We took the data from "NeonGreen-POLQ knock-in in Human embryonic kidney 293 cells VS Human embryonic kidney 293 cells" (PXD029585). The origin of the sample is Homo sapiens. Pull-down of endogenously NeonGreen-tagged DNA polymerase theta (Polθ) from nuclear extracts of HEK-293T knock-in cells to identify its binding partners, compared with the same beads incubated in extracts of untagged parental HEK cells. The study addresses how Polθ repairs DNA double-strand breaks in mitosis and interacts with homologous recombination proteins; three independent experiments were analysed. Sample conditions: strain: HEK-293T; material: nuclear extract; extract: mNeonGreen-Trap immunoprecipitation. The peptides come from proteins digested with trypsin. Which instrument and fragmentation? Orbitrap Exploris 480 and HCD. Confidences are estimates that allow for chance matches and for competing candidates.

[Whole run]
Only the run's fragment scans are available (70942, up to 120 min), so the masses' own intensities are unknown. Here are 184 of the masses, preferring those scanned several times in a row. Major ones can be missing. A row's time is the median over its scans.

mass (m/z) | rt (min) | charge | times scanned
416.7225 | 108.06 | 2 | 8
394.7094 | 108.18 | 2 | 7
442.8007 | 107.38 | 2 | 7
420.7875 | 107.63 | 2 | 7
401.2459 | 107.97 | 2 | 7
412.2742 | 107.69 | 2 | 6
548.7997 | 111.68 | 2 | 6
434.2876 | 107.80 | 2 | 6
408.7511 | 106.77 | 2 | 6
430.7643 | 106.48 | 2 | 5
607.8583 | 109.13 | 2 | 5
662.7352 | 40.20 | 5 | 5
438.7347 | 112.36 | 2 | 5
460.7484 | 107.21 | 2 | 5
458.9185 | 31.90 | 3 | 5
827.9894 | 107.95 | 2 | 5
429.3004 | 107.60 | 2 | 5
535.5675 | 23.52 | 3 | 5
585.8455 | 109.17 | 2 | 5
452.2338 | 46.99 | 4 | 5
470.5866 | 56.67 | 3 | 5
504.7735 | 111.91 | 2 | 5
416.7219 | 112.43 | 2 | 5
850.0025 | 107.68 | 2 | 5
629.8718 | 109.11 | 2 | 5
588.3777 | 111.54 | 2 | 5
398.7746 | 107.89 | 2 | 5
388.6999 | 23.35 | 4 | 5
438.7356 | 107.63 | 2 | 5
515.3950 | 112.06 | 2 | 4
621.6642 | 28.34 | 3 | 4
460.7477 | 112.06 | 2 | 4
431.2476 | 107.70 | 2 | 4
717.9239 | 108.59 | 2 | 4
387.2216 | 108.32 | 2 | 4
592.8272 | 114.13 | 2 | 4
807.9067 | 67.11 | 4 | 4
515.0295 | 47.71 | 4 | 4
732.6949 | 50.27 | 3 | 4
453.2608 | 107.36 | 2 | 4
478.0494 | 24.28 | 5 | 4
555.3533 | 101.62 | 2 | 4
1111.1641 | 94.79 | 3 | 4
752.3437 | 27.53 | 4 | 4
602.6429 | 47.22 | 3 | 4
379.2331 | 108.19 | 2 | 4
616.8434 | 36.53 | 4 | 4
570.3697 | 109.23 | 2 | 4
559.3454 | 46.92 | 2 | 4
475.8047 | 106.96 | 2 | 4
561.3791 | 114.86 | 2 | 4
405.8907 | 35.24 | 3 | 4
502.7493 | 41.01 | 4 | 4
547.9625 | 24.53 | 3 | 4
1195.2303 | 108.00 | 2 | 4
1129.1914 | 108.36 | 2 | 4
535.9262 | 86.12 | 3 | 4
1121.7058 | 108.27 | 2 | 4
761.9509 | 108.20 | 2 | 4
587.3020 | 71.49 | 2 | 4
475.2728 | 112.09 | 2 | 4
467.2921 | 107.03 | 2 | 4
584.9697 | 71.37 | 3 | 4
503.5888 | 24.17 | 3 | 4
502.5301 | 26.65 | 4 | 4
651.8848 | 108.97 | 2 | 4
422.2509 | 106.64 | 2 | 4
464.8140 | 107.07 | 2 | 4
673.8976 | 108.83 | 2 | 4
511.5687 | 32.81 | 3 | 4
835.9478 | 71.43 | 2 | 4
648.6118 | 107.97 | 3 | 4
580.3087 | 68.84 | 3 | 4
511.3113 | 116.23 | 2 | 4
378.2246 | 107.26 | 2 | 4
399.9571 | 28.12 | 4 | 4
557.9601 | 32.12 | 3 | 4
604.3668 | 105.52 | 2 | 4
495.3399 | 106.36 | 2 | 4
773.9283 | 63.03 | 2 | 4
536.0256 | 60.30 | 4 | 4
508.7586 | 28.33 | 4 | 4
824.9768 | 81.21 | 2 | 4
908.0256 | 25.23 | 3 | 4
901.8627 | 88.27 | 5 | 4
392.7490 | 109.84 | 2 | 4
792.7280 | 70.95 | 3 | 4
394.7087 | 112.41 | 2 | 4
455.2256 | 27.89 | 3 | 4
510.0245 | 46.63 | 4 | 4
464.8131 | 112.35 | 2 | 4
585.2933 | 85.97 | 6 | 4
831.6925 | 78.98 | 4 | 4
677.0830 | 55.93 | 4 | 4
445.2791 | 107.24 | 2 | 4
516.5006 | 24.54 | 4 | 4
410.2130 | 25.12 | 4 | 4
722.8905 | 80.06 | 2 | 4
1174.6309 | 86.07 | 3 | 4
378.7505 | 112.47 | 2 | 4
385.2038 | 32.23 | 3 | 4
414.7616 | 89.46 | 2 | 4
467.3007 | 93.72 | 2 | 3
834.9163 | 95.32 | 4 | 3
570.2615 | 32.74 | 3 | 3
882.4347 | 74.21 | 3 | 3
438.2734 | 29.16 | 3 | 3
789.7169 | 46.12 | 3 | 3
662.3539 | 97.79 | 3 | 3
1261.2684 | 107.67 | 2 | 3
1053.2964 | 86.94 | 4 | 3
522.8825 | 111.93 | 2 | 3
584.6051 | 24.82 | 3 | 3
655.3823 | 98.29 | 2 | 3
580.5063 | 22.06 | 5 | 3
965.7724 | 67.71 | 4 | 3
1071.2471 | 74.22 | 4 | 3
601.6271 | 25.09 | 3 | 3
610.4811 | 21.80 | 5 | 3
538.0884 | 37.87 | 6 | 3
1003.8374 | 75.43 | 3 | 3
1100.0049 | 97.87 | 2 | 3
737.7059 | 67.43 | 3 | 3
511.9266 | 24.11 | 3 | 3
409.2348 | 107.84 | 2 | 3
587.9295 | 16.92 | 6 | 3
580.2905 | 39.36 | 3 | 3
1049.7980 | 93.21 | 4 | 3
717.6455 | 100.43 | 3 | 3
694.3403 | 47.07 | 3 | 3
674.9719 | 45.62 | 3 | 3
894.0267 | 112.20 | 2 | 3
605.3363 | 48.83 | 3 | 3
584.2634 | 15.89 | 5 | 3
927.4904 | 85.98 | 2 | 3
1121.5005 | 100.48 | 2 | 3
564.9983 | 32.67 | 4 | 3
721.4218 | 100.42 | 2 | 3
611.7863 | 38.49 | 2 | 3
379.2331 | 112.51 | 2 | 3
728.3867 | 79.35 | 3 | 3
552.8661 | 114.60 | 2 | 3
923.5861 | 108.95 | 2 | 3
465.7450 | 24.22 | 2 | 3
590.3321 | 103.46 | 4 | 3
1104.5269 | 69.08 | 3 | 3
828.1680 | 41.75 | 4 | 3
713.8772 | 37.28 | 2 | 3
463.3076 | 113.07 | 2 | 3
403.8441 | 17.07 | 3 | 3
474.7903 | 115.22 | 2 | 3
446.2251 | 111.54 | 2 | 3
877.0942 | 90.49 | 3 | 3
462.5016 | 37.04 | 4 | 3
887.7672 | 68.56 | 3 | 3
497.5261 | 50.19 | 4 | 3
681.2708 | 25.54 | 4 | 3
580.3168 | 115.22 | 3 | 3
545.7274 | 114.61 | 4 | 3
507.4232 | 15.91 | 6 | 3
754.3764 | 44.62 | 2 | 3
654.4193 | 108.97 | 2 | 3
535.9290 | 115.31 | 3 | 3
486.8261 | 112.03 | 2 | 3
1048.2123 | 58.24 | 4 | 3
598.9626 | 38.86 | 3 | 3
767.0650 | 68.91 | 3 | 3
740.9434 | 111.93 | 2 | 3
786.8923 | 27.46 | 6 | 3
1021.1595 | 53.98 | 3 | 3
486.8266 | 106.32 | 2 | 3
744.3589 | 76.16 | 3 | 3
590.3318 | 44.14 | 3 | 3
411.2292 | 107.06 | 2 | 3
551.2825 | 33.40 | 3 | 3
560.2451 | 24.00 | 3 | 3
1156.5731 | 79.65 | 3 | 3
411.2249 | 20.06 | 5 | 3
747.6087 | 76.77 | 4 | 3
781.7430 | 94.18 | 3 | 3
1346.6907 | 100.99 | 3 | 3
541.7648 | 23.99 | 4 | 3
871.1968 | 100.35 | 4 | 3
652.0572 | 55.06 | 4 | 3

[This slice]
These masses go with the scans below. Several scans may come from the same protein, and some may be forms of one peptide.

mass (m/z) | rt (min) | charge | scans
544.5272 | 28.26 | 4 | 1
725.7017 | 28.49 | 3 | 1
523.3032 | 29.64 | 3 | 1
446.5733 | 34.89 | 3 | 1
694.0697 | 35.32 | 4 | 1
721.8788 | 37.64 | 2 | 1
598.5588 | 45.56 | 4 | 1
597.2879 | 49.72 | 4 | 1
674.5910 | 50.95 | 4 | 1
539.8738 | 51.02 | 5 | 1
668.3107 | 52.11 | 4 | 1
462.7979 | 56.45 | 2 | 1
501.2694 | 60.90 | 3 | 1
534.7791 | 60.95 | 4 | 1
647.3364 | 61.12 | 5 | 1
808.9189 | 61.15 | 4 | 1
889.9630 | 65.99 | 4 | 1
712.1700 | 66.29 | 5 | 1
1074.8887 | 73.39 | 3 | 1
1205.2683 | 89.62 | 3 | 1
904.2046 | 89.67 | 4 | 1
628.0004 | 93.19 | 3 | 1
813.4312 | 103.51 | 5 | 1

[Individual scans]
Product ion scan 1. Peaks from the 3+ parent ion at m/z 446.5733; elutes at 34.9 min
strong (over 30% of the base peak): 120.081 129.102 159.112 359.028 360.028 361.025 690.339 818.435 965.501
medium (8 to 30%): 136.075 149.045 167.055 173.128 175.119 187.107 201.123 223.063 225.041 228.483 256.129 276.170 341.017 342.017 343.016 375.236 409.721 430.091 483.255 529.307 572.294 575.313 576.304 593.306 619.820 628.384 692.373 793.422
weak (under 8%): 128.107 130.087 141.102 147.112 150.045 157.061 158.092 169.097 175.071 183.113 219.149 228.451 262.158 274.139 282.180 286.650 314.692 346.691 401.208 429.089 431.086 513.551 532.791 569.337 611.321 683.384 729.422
Fragment assignments: y1 +R (175.119), y3 +TV (375.236), y5 +EA (575.313), y6 +D (690.339), y7 +K (818.435), y7^2 (409.721), y8 +F (965.501), y8^2 (483.255), y9^2 +V (532.791), y10^2 +S (576.304), y11^2 +S (619.820), b2 +VS (187.107), b3 +S (274.139), y1-NH3 (158.092), y7-NH3^2 (401.208), b2-H2O (169.097), b3-H2O (256.129), a2 (159.112), internal SS-H2O (157.061), internal TV-CO (173.128), internal SS (175.071), internal TV-H2O (183.113), internal TV (201.123), internal FK (276.170), immonium F (120.081)
Candidates:
1. VSSVFKDEATVR | near certain, 99%
Protein: Ran GTPase-activating protein 1 (RANGAP1, P46060)

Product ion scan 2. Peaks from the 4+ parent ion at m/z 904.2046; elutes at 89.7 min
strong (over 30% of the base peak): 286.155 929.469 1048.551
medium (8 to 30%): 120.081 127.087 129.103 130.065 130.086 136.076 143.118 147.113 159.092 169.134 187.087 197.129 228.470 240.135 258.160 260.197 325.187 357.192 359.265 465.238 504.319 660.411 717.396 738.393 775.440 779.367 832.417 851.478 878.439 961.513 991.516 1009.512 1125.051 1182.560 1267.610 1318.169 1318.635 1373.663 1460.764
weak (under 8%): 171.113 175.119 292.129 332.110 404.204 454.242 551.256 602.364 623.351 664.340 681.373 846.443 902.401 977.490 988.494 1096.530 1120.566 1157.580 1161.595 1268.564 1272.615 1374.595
Fragment assignments: y1 +K (147.113), y2 +L (260.197), y3 +V (359.265), y6 +MAV (660.411), y7 +D (775.440), y8 +W (961.513), y9 +S (1048.551), y13 (1460.764), y17^2 (988.494), y19^2 +SE (1096.530), y20^2 +G (1125.051), y21^2 +D (1182.560), y23^2 +GL (1267.610), b2 +VW (286.155), b3 +A (357.192), b4 +P (454.242), b6 +VQ (681.373), b7 +G (738.393), b8 +L (851.478), y1-H2O (129.103), y1-NH3 (130.086), b6-NH3 (664.340), b25-NH3^2 (1318.635), a2 (258.160), internal GL-CO (143.118), internal PV-CO (169.134), internal GL (171.113), internal PV (197.129), internal PVQ (325.187), internal PVQGLQ (623.351), immonium W (159.092)
Candidates:
1. VWAPVQGLQTGLDGSEEEEKGQNISWDMAVVLK | near certain, 99%
Protein: Zinc finger protein 35 (ZNF35, P13682)

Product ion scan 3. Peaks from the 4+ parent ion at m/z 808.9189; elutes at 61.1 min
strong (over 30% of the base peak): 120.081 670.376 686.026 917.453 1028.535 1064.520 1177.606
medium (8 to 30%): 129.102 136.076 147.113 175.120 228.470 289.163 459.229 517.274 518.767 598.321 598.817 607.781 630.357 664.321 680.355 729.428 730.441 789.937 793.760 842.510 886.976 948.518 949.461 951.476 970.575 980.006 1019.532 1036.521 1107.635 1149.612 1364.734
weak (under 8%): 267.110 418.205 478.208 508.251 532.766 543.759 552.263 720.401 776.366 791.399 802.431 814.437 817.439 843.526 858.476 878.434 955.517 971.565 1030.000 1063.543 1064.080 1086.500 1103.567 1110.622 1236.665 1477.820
Fragment assignments: y1 +R (175.120), y3 +GG (289.163), y4 +E (418.205), y5 +V (517.274), y6 +L (630.357), y7 +V (729.428), y8 +I (842.510), y9 +Q (970.575), y10 +H (1107.635), y11 +E (1236.665), y12 +Q (1364.734), y13 +L (1477.820), y14^2 +T (789.937), y15^2 +H (858.476), y16^2 +G (886.976), y18^2 +GE (980.006), y19^2 +P (1028.535), y19^3 (686.026), b8 (814.437), b9 +C (917.453), b9^2 (459.229), b10 +F (1064.520), b10^2 (532.766), b11 +I (1177.606), b17^2 (878.434), y19-H2O^2 (1019.532), y21-H2O^2 (1149.612), a10 (1036.521), internal PGEGH (478.208), immonium F (120.081)
Candidates:
1. LSTGREAVCFIPGEGHTLQEHQIVLVEGGR | near certain, 99%
Protein: Small ribosomal subunit protein uS12m (MRPS12, O15235)
Likely also present: HEQILVLDPPTDLK (2+), giving y1 (147.113), b2 (267.110), b4 (508.251), y6 (670.376), b6 (720.401), b8 (948.518)

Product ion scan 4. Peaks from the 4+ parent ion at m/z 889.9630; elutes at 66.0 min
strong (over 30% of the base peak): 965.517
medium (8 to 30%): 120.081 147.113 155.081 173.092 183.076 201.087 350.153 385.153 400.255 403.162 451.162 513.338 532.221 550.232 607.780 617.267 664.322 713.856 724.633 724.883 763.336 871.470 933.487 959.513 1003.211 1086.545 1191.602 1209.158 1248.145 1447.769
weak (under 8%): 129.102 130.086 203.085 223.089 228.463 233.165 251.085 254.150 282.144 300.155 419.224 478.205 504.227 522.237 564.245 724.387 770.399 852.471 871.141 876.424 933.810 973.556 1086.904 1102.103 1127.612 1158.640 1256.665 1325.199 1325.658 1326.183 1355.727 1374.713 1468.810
Fragment assignments: y1 +K (147.113), y4 +PGV (400.255), y5 +L (513.338), y11 (1127.612), y12 +E (1256.665), y13 +V (1355.727), y14 +L (1468.810), y18^2 (973.556), y20^2 +QE (1102.103), y21^2 +L (1158.640), y22^2 +T (1209.158), y24^3 +GH (871.141), y27^2 +PGE (1447.769), y27^3 (965.517), y28^3 +I (1003.211), y30^3 +CF (1086.545), b2 +EA (201.087), b3 +V (300.155), b4 +C (403.162), b5 +F (550.232), y1-H2O (129.102), y1-NH3 (130.086), b2-H2O (183.076), b3-H2O (282.144), b4-H2O (385.153), b5-H2O (532.221), a2 (173.092), a5 (522.237), internal PG (155.081), internal VC (203.085), internal CF-CO (223.089), internal CF (251.085), internal PGV (254.150), internal VCF (350.153), internal PGEGH (478.205), immonium F (120.081), y24^3 13C (871.470)
Candidates:
1. EAVCFIPGEGHTLQEHQIVLVEGGRTQDLPGVK | near certain, 99%
Protein: Small ribosomal subunit protein uS12m (MRPS12, O15235)

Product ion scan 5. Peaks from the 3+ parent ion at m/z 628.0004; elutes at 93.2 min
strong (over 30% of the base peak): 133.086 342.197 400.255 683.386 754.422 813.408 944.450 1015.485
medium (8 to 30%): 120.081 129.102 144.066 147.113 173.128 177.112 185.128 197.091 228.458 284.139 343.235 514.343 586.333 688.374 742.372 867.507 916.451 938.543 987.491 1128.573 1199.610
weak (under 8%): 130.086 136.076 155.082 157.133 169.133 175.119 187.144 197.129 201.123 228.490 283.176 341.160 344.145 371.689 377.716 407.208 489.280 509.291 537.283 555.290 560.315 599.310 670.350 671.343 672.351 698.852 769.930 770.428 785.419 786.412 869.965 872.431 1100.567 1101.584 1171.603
Fragment assignments: y1 +K (147.113), y3 +PV (343.235), y4 +G (400.255), y5 +W (586.333), y6 +P (683.386), y6^2 (342.197), y7 +A (754.422), y7^2 (377.716), y8 +L (867.507), y9 +A (938.543), y14^2 (769.930), y16^2 +AE (869.965), b1 +[Acetyl]-T (144.066), b3 +AE (344.145), b6 +LRE (742.372), b6^2 (371.689), b7 +A (813.408), b7^2 (407.208), b8 +M (944.450), b9 +A (1015.485), b10 +L (1128.573), b11 +A (1199.610), y1-H2O (129.102), y1-NH3 (130.086), b2-H2O (197.091), a7 (785.419), a8 (916.451), a9 (987.491), internal GP (155.082), internal AL-CO (157.133), internal PV-CO (169.133), internal AL (185.128), internal PV (197.129), internal PW (284.139), internal PWG (341.160), internal PWGPV (537.283), y14^2 13C (770.428)
Candidates:
1. [Acetyl]-TAELREAMALAPWGPVK | near certain, 99%
Protein: Zinc finger protein 35 (ZNF35, P13682)

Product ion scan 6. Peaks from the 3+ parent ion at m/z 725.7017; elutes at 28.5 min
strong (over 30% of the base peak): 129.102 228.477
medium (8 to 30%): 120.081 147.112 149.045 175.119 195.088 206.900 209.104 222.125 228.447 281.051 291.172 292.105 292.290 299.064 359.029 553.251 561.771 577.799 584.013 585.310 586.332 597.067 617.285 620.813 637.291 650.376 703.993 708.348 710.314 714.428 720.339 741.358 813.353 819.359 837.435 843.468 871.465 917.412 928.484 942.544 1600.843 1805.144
Fragment assignments: y1 +R (175.119), y7 (714.428), y8 +E (843.468), y9 +V (942.544), b10^2 (553.251), b11^2 +Q (617.285)
Candidates:
1. KGHVSSHDEQQVEAGAVQLR | very likely, 90%
Protein: A-kinase anchor protein 1, mitochondrial (AKAP1, Q92667)

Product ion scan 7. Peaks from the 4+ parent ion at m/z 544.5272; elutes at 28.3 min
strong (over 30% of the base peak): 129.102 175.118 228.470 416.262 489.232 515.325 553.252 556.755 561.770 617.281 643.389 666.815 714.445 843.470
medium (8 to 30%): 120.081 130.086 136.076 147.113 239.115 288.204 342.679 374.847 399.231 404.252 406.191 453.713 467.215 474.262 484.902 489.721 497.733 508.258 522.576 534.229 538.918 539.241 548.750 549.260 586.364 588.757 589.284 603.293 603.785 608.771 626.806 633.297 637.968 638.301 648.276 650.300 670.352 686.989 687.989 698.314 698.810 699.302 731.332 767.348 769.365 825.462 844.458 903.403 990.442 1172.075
The same neutral mass as scan 6, in a different charge state and at about the same time. The peaks in common include scan 6's b10^2, b11^2, y1 and y8.
Fragment assignments: y1 +R (175.118), y2 +L (288.204), y3 +Q (416.262), y4 +V (515.325), y5 +A (586.364), y6 +G (643.389), y8 +EA (843.470), b9^2 (489.232), b10^2 +Q (553.252), b11^2 +Q (617.281), b12^2 +V (666.815), b13^2 +E (731.332), y3-NH3 (399.231), y8-H2O (825.462), b11-NH3^2 (608.771)
Candidates:
1. KGHVSSHDEQQVEAGAVQLR | near certain, 99%
Protein: A-kinase anchor protein 1, mitochondrial (AKAP1, Q92667)

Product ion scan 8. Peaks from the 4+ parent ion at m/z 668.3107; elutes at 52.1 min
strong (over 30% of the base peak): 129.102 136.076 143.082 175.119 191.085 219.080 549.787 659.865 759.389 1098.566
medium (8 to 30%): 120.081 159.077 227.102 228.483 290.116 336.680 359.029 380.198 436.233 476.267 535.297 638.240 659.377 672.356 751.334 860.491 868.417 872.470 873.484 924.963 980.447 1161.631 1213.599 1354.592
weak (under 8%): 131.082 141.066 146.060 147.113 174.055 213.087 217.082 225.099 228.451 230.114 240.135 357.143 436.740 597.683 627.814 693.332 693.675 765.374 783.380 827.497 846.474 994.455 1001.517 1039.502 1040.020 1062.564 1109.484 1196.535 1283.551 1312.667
Fragment assignments: y1 +R (175.119), y3 +NF (436.233), y4 +V (535.297), y5 +H (672.356), y5^2 (336.680), y6 +S (759.389), y6^2 (380.198), y7 +I (872.470), y7^2 (436.740), y8 +E (1001.517), y9 +P (1098.566), y9^2 (549.787), y10 +D (1213.599), y11 +V (1312.667), y15^2 (868.417), y16^2 +L (924.963), y18^2 +TQ (1039.502), y18^3 (693.332), y20^3 +SE (765.374), b2 +SM (219.080), b3 +A (290.116), b21-NH3^2 (1109.484), a2 (191.085), internal AS-CO (131.082), internal AS-H2O (141.066), internal AS (159.077), internal DP (213.087), internal SE (217.082), internal SH (225.099), internal PE (227.102), internal TQ (230.114), immonium F (120.081)
Candidates:
1. SMASSETQLGNHDVDPEISHVNFR | near certain, 99%
Protein: Zinc finger and SCAN domain-containing protein 5A (ZSCAN5A, Q9BUG6)

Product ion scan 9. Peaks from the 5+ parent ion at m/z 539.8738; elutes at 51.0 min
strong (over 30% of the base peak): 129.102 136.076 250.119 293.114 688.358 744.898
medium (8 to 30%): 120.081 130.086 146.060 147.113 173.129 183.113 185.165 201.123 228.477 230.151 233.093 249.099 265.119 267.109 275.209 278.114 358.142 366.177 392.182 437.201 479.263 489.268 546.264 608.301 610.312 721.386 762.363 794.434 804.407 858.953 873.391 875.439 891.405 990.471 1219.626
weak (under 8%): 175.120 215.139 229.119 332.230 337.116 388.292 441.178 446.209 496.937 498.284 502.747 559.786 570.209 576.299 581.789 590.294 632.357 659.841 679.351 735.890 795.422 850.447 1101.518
Fragment assignments: y1 +K (147.113), y3 +KG (332.230), y5 +ED (576.299), y7 +GE (762.363), y8 +E (891.405), y8^2 (446.209), y9^2 +L (502.747), y10^2 +S (546.264), y11^2 +A (581.789), b2 +EH (267.109), b3 +V (366.177), b4 +L (479.263), b5 +E (608.301), b6 +L (721.386), y1-H2O (129.102), y1-NH3 (130.086), y8-H2O (873.391), y8-H2O^2 (437.201), b2-H2O (249.099)
Candidates:
1. EHVLELENSKGPSLASLEGEEDKGK | near certain, 98%
Protein: A-kinase anchor protein 1, mitochondrial (AKAP1, Q92667)
Likely also present: NYYEVLGVTKDAGDEDLKK (4+), giving y2 (275.209), b2 (278.114), y3 (388.292), b3 (441.178), y5 (632.357), y7 (804.407), y9 (990.471)

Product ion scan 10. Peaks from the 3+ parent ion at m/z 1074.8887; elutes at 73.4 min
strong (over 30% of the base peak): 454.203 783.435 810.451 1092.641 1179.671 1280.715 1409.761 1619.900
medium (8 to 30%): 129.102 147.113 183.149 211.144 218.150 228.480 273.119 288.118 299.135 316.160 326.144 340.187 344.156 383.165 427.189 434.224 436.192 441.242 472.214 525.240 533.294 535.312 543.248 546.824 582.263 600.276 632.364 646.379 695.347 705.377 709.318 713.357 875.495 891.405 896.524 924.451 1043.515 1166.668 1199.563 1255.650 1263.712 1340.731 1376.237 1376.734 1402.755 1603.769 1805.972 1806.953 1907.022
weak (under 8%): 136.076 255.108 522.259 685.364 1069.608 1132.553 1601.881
Fragment assignments: y1 +K (147.113), y2 +A (218.150), y4 +TD (434.224), y5 +V (533.294), y6 +L (646.379), y7 +H (783.435), y8 +I (896.524), y10 +PV (1092.641), y10^2 (546.824), y11 +S (1179.671), y12 +T (1280.715), y13 +E (1409.761), y13^2 (705.377), y15 +PI (1619.900), y15^2 (810.451), y17 +GE (1805.972), y18 +T (1907.022), y25^2 (1255.650), y28^2 +AGL (1376.237), b4 (273.119), b5 +A (344.156), b7 +GA (472.214), b8 +A (543.248), b9 +G (600.276), b10 +L (713.357), b14 (1043.515), b20 (1603.769), y1-H2O (129.102), y15-H2O (1601.881), y29-H2O^2 (1402.755), b4-H2O (255.108), b5-H2O (326.144), b6-H2O (383.165), b7-H2O (454.203), b8-H2O (525.240), b9-H2O (582.263), b10-H2O (695.347), b13-H2O (924.451), b16-H2O (1199.563), a5 (316.160), a10 (685.364), internal PI-CO (183.149), internal PI (211.144), internal TGE (288.118), internal EPI (340.187), y28^2 13C (1376.734)
Candidates:
1. AGSGAGAAGLGTATSSVTGEPIETSPVIHLVTDAK | near certain, 99%
Protein: Transcription factor E4F1 (E4F1, Q66K89)

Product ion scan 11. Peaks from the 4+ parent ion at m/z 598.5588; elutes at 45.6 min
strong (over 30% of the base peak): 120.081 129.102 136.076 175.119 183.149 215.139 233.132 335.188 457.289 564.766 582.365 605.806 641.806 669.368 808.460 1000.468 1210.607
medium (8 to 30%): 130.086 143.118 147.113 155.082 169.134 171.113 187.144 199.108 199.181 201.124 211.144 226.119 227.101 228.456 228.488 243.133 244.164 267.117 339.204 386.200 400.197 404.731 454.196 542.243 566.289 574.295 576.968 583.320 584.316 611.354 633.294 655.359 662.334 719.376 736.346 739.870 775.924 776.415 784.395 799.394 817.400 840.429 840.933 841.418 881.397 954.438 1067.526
Fragment assignments: y1 +K (147.113), y2 +P (244.164), y5 +PQL (582.365), y7 +PE (808.460), y7^2 (404.731), b9^2 (564.766), b11^2 +PG (641.806), y1-H2O (129.102), y1-NH3 (130.086), b3-H2O (339.204), b11-NH3^2 (633.294), b13-H2O^2 (739.870), a2 (201.124)
Candidates:
1. DLKENREENPGLTSPEPQLPK | very likely, 90%
Protein: Zinc finger and SCAN domain-containing protein 5A (ZSCAN5A, Q9BUG6)
Likely also present: LGENGLPISEDPDGPRK (3+), giving b2 (171.113), y4 (457.289), y6 (669.368), y7 (784.395), y9 (1000.468), y11 (1210.607)

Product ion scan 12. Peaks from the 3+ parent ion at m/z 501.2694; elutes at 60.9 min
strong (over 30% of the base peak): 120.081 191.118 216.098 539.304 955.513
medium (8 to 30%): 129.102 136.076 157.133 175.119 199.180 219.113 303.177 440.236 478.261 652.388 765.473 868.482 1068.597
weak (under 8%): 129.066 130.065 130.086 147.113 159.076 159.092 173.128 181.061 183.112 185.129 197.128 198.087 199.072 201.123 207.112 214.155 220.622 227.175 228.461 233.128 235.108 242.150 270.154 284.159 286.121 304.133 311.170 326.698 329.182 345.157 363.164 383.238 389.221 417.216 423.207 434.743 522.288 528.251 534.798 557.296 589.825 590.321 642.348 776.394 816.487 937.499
Fragment assignments: y1 +R (175.119), y2 +Q (303.177), y3 +H (440.236), y3^2 (220.622), y4 +V (539.304), y4^2 (270.154), y5 +I (652.388), y5^2 (326.698), y6 +L (765.473), y6^2 (383.238), y7 +C (868.482), y7^2 (434.743), y8 +S (955.513), y8^2 (478.261), y9 +L (1068.597), y9^2 (534.798), y11^2 +SQ (642.348), b2 +AF (219.113), y3-NH3 (423.207), y8-H2O (937.499), y10-H2O^2 (589.825), y10-NH3^2 (590.321), a2 (191.118), internal LS-CO (173.128), internal LS-H2O (183.112), internal SQ-H2O (198.087), internal LI-CO (199.180), internal LS (201.123), internal FS-CO (207.112), internal QL-CO (214.155), internal SQ (216.098), internal LI (227.175), internal FS (235.108), internal QL (242.150), internal LSC-H2O (286.121), internal LSC (304.133), internal SQL-H2O (311.170), internal SQL (329.182), internal FSQ-H2O (345.157), internal FSQ (363.164), internal LSCL (417.216), immonium F (120.081)
Candidates:
1. AFSQLSCLIVHQR | near certain, 99%
Protein: Zinc finger protein 35 (ZNF35, P13682)

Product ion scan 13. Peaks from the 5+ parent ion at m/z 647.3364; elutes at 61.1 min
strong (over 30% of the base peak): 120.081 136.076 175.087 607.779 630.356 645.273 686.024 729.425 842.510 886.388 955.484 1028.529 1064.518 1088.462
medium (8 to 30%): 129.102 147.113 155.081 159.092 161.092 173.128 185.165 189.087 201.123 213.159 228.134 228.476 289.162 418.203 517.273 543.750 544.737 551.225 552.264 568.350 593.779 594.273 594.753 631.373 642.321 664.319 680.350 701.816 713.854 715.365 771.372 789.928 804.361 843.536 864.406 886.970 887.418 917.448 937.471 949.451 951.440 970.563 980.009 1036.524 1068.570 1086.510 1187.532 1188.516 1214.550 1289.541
The same neutral mass as scan 3, in a different charge state and at about the same time. Recurring here: scan 3's y7, y8, y9, y14^2, y16^2, y18^2, y19^2 and y19^3.
Fragment assignments: y3 +GGR (289.162), y4 +E (418.203), y5 +V (517.273), y6 +L (630.356), y7 +V (729.425), y8 +I (842.510), y9 +Q (970.563), y14^2 (789.928), y16^2 +GH (886.970), y18^2 +GE (980.009), y19^2 +P (1028.529), y19^3 (686.024), b2 +LS (201.123), b7 (715.365), b9 +VC (917.448), b10 +F (1064.518), b16^3 (552.264), a2 (173.128), a10 (1036.524), immonium F (120.081)
Candidates:
1. LSTGREAVCFIPGEGHTLQEHQIVLVEGGR | near certain, 99%
Protein: Small ribosomal subunit protein uS12m (MRPS12, O15235)

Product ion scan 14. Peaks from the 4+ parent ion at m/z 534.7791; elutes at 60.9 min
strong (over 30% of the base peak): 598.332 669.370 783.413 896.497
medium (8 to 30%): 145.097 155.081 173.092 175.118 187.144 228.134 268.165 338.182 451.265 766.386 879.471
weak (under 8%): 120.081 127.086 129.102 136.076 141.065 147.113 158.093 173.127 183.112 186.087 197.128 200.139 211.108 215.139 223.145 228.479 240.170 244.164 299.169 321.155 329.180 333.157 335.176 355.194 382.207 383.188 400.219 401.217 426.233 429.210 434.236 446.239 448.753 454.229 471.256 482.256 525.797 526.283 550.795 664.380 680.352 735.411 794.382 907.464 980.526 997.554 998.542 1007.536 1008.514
Fragment assignments: y1 +K (147.113), y3 +GM (335.176), b10^2 (550.795), b12^2 +MQ (680.352), y1-H2O (129.102), y17-H2O^2 (980.526), b2-H2O (141.065)
Candidates:
1. GTVIHEVHVQMQELSLGMK | toss-up, 60%
Protein: Transcription factor E4F1 (E4F1, Q66K89), if the peptide is right
Likely also present: ATLNAFLYR (2+), giving b2 (173.092), y1 (175.118), y2 (338.182), b4 (400.219), y3 (451.265), b5 (471.256), y4 (598.332), y5 (669.370), y6 (783.413), y7 (896.497)

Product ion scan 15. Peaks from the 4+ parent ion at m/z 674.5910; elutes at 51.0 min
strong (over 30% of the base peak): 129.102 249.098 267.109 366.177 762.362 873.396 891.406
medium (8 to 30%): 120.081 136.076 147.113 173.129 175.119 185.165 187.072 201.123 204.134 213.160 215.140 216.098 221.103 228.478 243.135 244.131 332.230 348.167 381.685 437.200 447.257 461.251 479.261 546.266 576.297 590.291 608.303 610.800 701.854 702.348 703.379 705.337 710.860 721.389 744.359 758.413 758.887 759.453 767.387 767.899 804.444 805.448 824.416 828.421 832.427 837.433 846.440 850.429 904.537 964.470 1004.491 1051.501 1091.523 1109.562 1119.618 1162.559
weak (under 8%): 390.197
Same neutral mass as scan 9, in a different charge state and at about the same time. Shared peaks include that scan's b5, b6, y1, y3, y5, y7, y8 and y10^2.
Fragment assignments: y1 +K (147.113), y2 +G (204.134), y3 +K (332.230), y4 +D (447.257), y5 +E (576.297), y6 +E (705.337), y7 +G (762.362), y7^2 (381.685), y8 +E (891.406), y9 +L (1004.491), y10 +S (1091.523), y10^2 (546.266), y11 +A (1162.559), b2 +EH (267.109), b3 +V (366.177), b4 +L (479.261), b5 +E (608.303), b6 +L (721.389), b7 +E (850.429), b8 +N (964.470), b9 +S (1051.501), b13^2 (710.860), b16^2 +LAS (846.440), y1-H2O (129.102), y7-H2O (744.359), y8-H2O (873.396), y8-H2O^2 (437.200), b2-H2O (249.098), b3-H2O (348.167), b4-H2O (461.251), b5-H2O (590.291), b6-H2O (703.379), b7-H2O (832.427), b13-H2O^2 (701.854), b13-NH3^2 (702.348), b16-H2O^2 (837.433), internal SL-CO (173.129), internal VL-CO (185.165), internal EG (187.072), internal SL (201.123), internal VL (213.160), internal LE-CO (215.140), internal LE (243.135), internal DK (244.131)
Candidates:
1. EHVLELENSKGPSLASLEGEEDKGK | near certain, 99%
Protein: A-kinase anchor protein 1, mitochondrial (AKAP1, Q92667)

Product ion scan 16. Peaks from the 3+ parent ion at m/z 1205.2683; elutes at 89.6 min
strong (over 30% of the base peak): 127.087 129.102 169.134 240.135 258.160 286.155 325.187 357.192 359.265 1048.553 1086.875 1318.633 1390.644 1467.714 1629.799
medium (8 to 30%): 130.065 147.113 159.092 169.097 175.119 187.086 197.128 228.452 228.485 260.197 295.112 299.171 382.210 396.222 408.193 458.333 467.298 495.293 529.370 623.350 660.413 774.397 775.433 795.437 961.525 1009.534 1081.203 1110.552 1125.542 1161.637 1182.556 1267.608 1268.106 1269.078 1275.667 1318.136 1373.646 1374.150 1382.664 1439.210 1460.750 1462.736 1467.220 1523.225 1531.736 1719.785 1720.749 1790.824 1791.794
Same neutral mass as scan 2, at another charge and at about the same time. Shared peaks include that scan's y3, y6, y7, y8, y9, y13, y21^2 and y23^2.
Fragment assignments: y1 +K (147.113), y2 +L (260.197), y3 +V (359.265), y4 +V (458.333), y5 +A (529.370), y6 +M (660.413), y7 +D (775.433), y8 +W (961.525), y9 +S (1048.553), y10 +I (1161.637), y11 +N (1275.667), y13 +GQ (1460.750), y21^2 (1182.556), y23^2 +GL (1267.608), y24^2 +T (1318.136), y27^2 +GLQ (1467.220), b2 +VW (286.155), b3 +A (357.192), y1-H2O (129.102), y25-NH3^2 (1373.646), b25-NH3^2 (1318.633), a2 (258.160), internal QGL (299.171), internal PVQ (325.187), internal PVQG (382.210), internal APVQ (396.222), internal PVQGL (495.293), internal PVQGLQ (623.350), immonium W (159.092), y23^2 13C (1268.106), y25-NH3^2 13C (1374.150)
Candidates:
1. VWAPVQGLQTGLDGSEEEEKGQNISWDMAVVLK | near certain, 99%
Protein: Zinc finger protein 35 (ZNF35, P13682)

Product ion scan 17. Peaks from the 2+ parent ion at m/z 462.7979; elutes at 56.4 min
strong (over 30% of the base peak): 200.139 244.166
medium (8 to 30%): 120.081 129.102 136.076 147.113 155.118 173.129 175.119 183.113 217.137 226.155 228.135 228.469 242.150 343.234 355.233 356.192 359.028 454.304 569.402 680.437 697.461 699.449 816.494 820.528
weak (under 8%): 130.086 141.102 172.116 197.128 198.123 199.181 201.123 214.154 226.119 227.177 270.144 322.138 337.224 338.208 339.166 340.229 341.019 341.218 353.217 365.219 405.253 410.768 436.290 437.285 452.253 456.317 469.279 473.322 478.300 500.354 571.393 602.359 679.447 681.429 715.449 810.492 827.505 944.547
Fragment assignments: y1 +K (147.113), y2 +P (244.166), y3 +V (343.234), y4 +L (456.317), y5 +L (569.402), y6 +Q (697.461), b2 +NL (228.135), b3 +Q (356.192), b4 +L (469.279), b6 +LV (681.429), y1-H2O (129.102), y1-NH3 (130.086), y2-H2O (226.155), y6-NH3 (680.437), b3-NH3 (339.166), b4-NH3 (452.253), a2 (200.139), internal VP (197.128), internal LL-CO (199.181), internal LQ-CO (214.154), internal LL (227.177), internal LQ (242.150), internal LQL (355.233), internal QLLV (454.304)
Candidates:
1. NLQLLVPK | near certain, 99%
Protein: Zinc finger protein 35 (ZNF35, P13682)
Likely also present: SLMIQTLEAVKR (3+), giving y1 (175.119), b2 (201.123), y4 (473.322), y5 (602.359), y6 (715.449), y7 (816.494), y8 (944.547)

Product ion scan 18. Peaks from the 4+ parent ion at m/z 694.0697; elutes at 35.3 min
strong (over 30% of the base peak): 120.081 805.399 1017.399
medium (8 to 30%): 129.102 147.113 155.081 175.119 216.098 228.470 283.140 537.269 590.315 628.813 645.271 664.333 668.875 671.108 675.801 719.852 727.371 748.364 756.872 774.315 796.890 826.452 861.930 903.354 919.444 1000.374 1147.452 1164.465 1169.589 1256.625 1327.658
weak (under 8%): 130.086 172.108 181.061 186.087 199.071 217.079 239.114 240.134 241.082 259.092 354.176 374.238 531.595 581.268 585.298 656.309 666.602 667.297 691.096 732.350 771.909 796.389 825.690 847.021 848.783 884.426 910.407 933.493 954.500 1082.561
Fragment assignments: y1 +K (147.113), y3 +NI (374.238), y5 +SE (590.315), y6 +H (727.371), y8 +QV (954.500), y9 +Q (1082.561), y10 +S (1169.589), y10^2 (585.298), y11 +S (1256.625), y11^2 (628.813), y12 +A (1327.658), y12^2 (664.333), y14^2 +GQ (756.872), y15^2 +P (805.399), y15^3 (537.269), b5 (645.271), b6 +E (774.315), b7 +E (903.354), b8 +N (1017.399), b9 +F (1164.465), y1-H2O (129.102), y1-NH3 (130.086), y13-NH3^2 (719.852), y14-NH3^2 (748.364), y15-H2O^2 (796.389), y15-NH3^2 (796.890), b2-H2O (240.134), b8-NH3 (1000.374), b9-NH3 (1147.452), internal PG (155.081), internal GQ (186.087), internal SQ (216.098), internal EE-H2O (241.082), internal EE (259.092), internal PGQ (283.140), internal PGQA (354.176), immonium F (120.081)
Candidates:
1. KEEEEEENFPGQASSQQVHSENIK | near certain, 99%
Protein: Zinc finger protein 35 (ZNF35, P13682)

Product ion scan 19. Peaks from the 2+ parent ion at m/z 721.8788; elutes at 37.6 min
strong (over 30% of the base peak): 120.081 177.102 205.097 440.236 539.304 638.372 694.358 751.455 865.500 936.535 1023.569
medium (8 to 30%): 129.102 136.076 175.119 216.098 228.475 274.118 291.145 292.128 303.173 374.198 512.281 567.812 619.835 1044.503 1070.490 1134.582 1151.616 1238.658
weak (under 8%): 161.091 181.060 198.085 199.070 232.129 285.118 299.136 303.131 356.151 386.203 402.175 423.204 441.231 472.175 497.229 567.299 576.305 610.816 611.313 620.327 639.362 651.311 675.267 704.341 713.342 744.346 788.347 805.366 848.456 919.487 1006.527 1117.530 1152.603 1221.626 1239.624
Fragment assignments: y1 +R (175.119), y2 +Q (303.173), y3 +H (440.236), y4 +V (539.304), y5 +V (638.372), y6 +L (751.455), y7 +N (865.500), y8 +A (936.535), y9 +S (1023.569), y10 +Q (1151.616), y11 +S (1238.658), y11^2 (619.835), b2 +GF (205.097), b3 +S (292.128), y3-NH3 (423.204), y11-NH3 (1221.626), y11-NH3^2 (611.313), b3-H2O (274.118), b4-H2O (402.175), b7-NH3 (675.267), a2 (177.102), internal SQ-H2O (198.085), internal SQ (216.098), internal SQS-H2O (285.118), internal SQS (303.131), internal SANL (386.203), immonium F (120.081)
Candidates:
1. GFSQSANLVVHQR | near certain, 99%
Protein: Zinc finger protein 35 (ZNF35, P13682)

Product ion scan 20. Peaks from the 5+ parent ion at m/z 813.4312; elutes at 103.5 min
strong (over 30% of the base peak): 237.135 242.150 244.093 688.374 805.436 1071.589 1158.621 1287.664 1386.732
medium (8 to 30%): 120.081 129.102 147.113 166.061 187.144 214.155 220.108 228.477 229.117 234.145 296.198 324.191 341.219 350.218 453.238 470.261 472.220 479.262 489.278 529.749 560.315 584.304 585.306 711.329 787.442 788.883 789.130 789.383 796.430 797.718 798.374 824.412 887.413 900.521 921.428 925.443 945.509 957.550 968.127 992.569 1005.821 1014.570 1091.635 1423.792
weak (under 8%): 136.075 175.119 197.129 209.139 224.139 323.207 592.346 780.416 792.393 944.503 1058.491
Fragment assignments: no ion series assigned
Candidates: not identified

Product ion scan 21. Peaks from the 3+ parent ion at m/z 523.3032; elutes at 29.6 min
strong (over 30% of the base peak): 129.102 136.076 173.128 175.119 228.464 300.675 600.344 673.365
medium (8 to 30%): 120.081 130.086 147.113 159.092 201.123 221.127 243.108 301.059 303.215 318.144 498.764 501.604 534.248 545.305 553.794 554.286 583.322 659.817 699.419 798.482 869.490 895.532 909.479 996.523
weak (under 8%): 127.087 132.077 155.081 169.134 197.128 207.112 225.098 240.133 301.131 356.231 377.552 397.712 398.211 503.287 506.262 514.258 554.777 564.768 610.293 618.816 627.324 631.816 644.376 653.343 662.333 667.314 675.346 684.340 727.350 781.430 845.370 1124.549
Fragment assignments: y1 +R (175.119), y2 +K (303.215), y4 +AE (503.287), y5 +P (600.344), y5^2 (300.675), y6 +V (699.419), y7 +V (798.482), y8 +P (895.532), b3 +KVQ (356.231), b6 +PGY (673.365), b8 +PV (869.490), y5-NH3 (583.322), internal PGY (318.144), immonium Y (136.076)
Candidates:
1. KVQPGYPVVPAEKR | near certain, 99%
Protein: A-kinase anchor protein 1, mitochondrial (AKAP1, Q92667)
Likely also present: SINQQSGAHVELQR (3+), giving b2 (201.123), y4 (545.305), y5 (644.376), y6 (781.430), y9 (996.523)

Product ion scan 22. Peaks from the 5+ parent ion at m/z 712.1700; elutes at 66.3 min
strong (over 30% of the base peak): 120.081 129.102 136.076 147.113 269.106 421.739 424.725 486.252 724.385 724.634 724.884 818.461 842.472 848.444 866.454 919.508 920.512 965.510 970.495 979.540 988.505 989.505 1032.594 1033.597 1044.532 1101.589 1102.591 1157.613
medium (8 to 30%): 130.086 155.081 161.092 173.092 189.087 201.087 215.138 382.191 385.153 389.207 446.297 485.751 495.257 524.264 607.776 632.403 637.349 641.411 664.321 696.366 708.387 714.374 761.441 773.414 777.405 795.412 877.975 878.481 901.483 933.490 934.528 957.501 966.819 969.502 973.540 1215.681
The same neutral mass as scan 4, at another charge and at about the same time. Shared peaks include scan 4's b2, y1, y18^2 and y27^3.
Fragment assignments: y1 +K (147.113), y18^2 (973.540), y27^3 (965.510), b2 +EA (201.087), y1-H2O (129.102), y1-NH3 (130.086), b4-H2O (385.153), a2 (173.092), immonium F (120.081)
Candidates:
1. EAVCFIPGEGHTLQEHQIVLVEGGRTQDLPGVK | toss-up, 60%
Protein: Small ribosomal subunit protein uS12m (MRPS12, O15235), if the peptide is right
Likely also present: STTLRVDQSILTGESVSVIK (3+), giving b2 (189.087), y4 (446.297), y7 (761.441), b7 (773.414), y8 (818.461), y9 (919.508), b9 (988.505), y10 (1032.594), b10 (1101.589)

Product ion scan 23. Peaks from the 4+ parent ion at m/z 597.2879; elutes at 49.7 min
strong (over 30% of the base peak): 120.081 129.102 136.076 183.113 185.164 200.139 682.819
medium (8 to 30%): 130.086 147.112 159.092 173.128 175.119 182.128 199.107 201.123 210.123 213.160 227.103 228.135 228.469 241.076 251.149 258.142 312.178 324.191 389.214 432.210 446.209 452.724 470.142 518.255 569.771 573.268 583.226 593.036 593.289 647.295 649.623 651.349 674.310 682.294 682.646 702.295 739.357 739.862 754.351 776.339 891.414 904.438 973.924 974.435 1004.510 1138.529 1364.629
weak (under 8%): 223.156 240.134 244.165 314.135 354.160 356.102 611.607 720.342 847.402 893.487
Fragment assignments: y1 +K (147.112), y3 +NQ (389.214), y4 +E (518.255), y5 +E (647.295), y6 +E (776.339), y7 +K (904.438), y7^2 (452.724), y9 +SF (1138.529), y9^2 (569.771), y11 +PE (1364.629), y11^2 (682.819), y12^2 +L (739.357), y14^3 +CH (573.268), y15^3 +D (611.607), y16^2 +N (973.924), y16^3 (649.623), y17^3 +V (682.646), y18^3 +I (720.342), b2 +QV (228.135), y1-H2O (129.102), y1-NH3 (130.086), y2-NH3 (258.142), y11-NH3^2 (674.310), b2-H2O (210.123), b3-NH3 (324.191), b6-H2O (651.349), b7-H2O (754.351), b8-H2O (891.414), b8-H2O^2 (446.209), b9-H2O (1004.510), a2 (200.139), p-NH3^4 (593.036), internal VI-CO (185.164), internal PE-CO (199.107), internal VI (213.160), internal HL-CO (223.156), internal PE (227.103), internal CH (241.076), internal HL (251.149), internal PES (314.135), internal CHL (354.160), internal DCH (356.102), internal NDCH (470.142), immonium F (120.081), p-NH3^4 13C (593.289), y12^2 13C (739.862)
Candidates:
1. QVIVNDCHLPESFKEEENQK | near certain, 99%
Protein: Zinc finger protein 35 (ZNF35, P13682)

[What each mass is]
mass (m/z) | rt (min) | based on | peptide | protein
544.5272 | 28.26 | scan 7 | KGHVSSHDEQQVEAGAVQLR | AKAP1
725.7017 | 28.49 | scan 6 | KGHVSSHDEQQVEAGAVQLR | AKAP1
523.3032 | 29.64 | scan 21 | KVQPGYPVVPAEKR | AKAP1
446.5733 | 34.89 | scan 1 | VSSVFKDEATVR | RANGAP1
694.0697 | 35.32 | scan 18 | KEEEEEENFPGQASSQQVHSENIK | ZNF35
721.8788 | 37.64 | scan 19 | GFSQSANLVVHQR | ZNF35
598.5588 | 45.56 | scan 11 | DLKENREENPGLTSPEPQLPK | ZSCAN5A
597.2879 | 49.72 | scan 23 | QVIVNDCHLPESFKEEENQK | ZNF35
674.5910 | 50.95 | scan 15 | EHVLELENSKGPSLASLEGEEDKGK | AKAP1
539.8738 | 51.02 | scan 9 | EHVLELENSKGPSLASLEGEEDKGK | AKAP1
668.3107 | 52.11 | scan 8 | SMASSETQLGNHDVDPEISHVNFR | ZSCAN5A
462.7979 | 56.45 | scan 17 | NLQLLVPK | ZNF35
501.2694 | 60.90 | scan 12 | AFSQLSCLIVHQR | ZNF35
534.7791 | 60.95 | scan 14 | GTVIHEVHVQMQELSLGMK (uncertain) | E4F1, if the peptide is right
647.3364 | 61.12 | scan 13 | LSTGREAVCFIPGEGHTLQEHQIVLVEGGR | MRPS12
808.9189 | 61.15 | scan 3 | LSTGREAVCFIPGEGHTLQEHQIVLVEGGR | MRPS12
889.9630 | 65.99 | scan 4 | EAVCFIPGEGHTLQEHQIVLVEGGRTQDLPGVK | MRPS12
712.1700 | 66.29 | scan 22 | EAVCFIPGEGHTLQEHQIVLVEGGRTQDLPGVK (uncertain) | MRPS12, if the peptide is right
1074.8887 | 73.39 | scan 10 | AGSGAGAAGLGTATSSVTGEPIETSPVIHLVTDAK | E4F1
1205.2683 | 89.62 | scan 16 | VWAPVQGLQTGLDGSEEEEKGQNISWDMAVVLK | ZNF35
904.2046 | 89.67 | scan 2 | VWAPVQGLQTGLDGSEEEEKGQNISWDMAVVLK | ZNF35
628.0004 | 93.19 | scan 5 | [Acetyl]-TAELREAMALAPWGPVK | ZNF35
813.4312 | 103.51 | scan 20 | not assigned | -

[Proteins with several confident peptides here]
- Scans 2, 5, 12, 16, 17, 18, 19 and 23: 7 peptides of Zinc finger protein 35 (ZNF35, P13682). These scans cover residues 2-18, 21-77, 118-125, 176-195, 230-242 and 426-438 of its 527 residues.
- Scans 3, 4 and 13: 2 peptides of Small ribosomal subunit protein uS12m (MRPS12, O15235). These scans cover residues 85-122 of its 138 residues. Scan 22 may belong here too.
- Scans 6, 7, 9, 15 and 21: 3 peptides of A-kinase anchor protein 1, mitochondrial (AKAP1, Q92667). These scans cover residues 30-49, 177-190 and 223-247 of its 903 residues.
- Scans 8 and 11: 2 peptides of Zinc finger and SCAN domain-containing protein 5A (ZSCAN5A, Q9BUG6). These scans cover residues 25-48 and 224-244 of its 496 residues.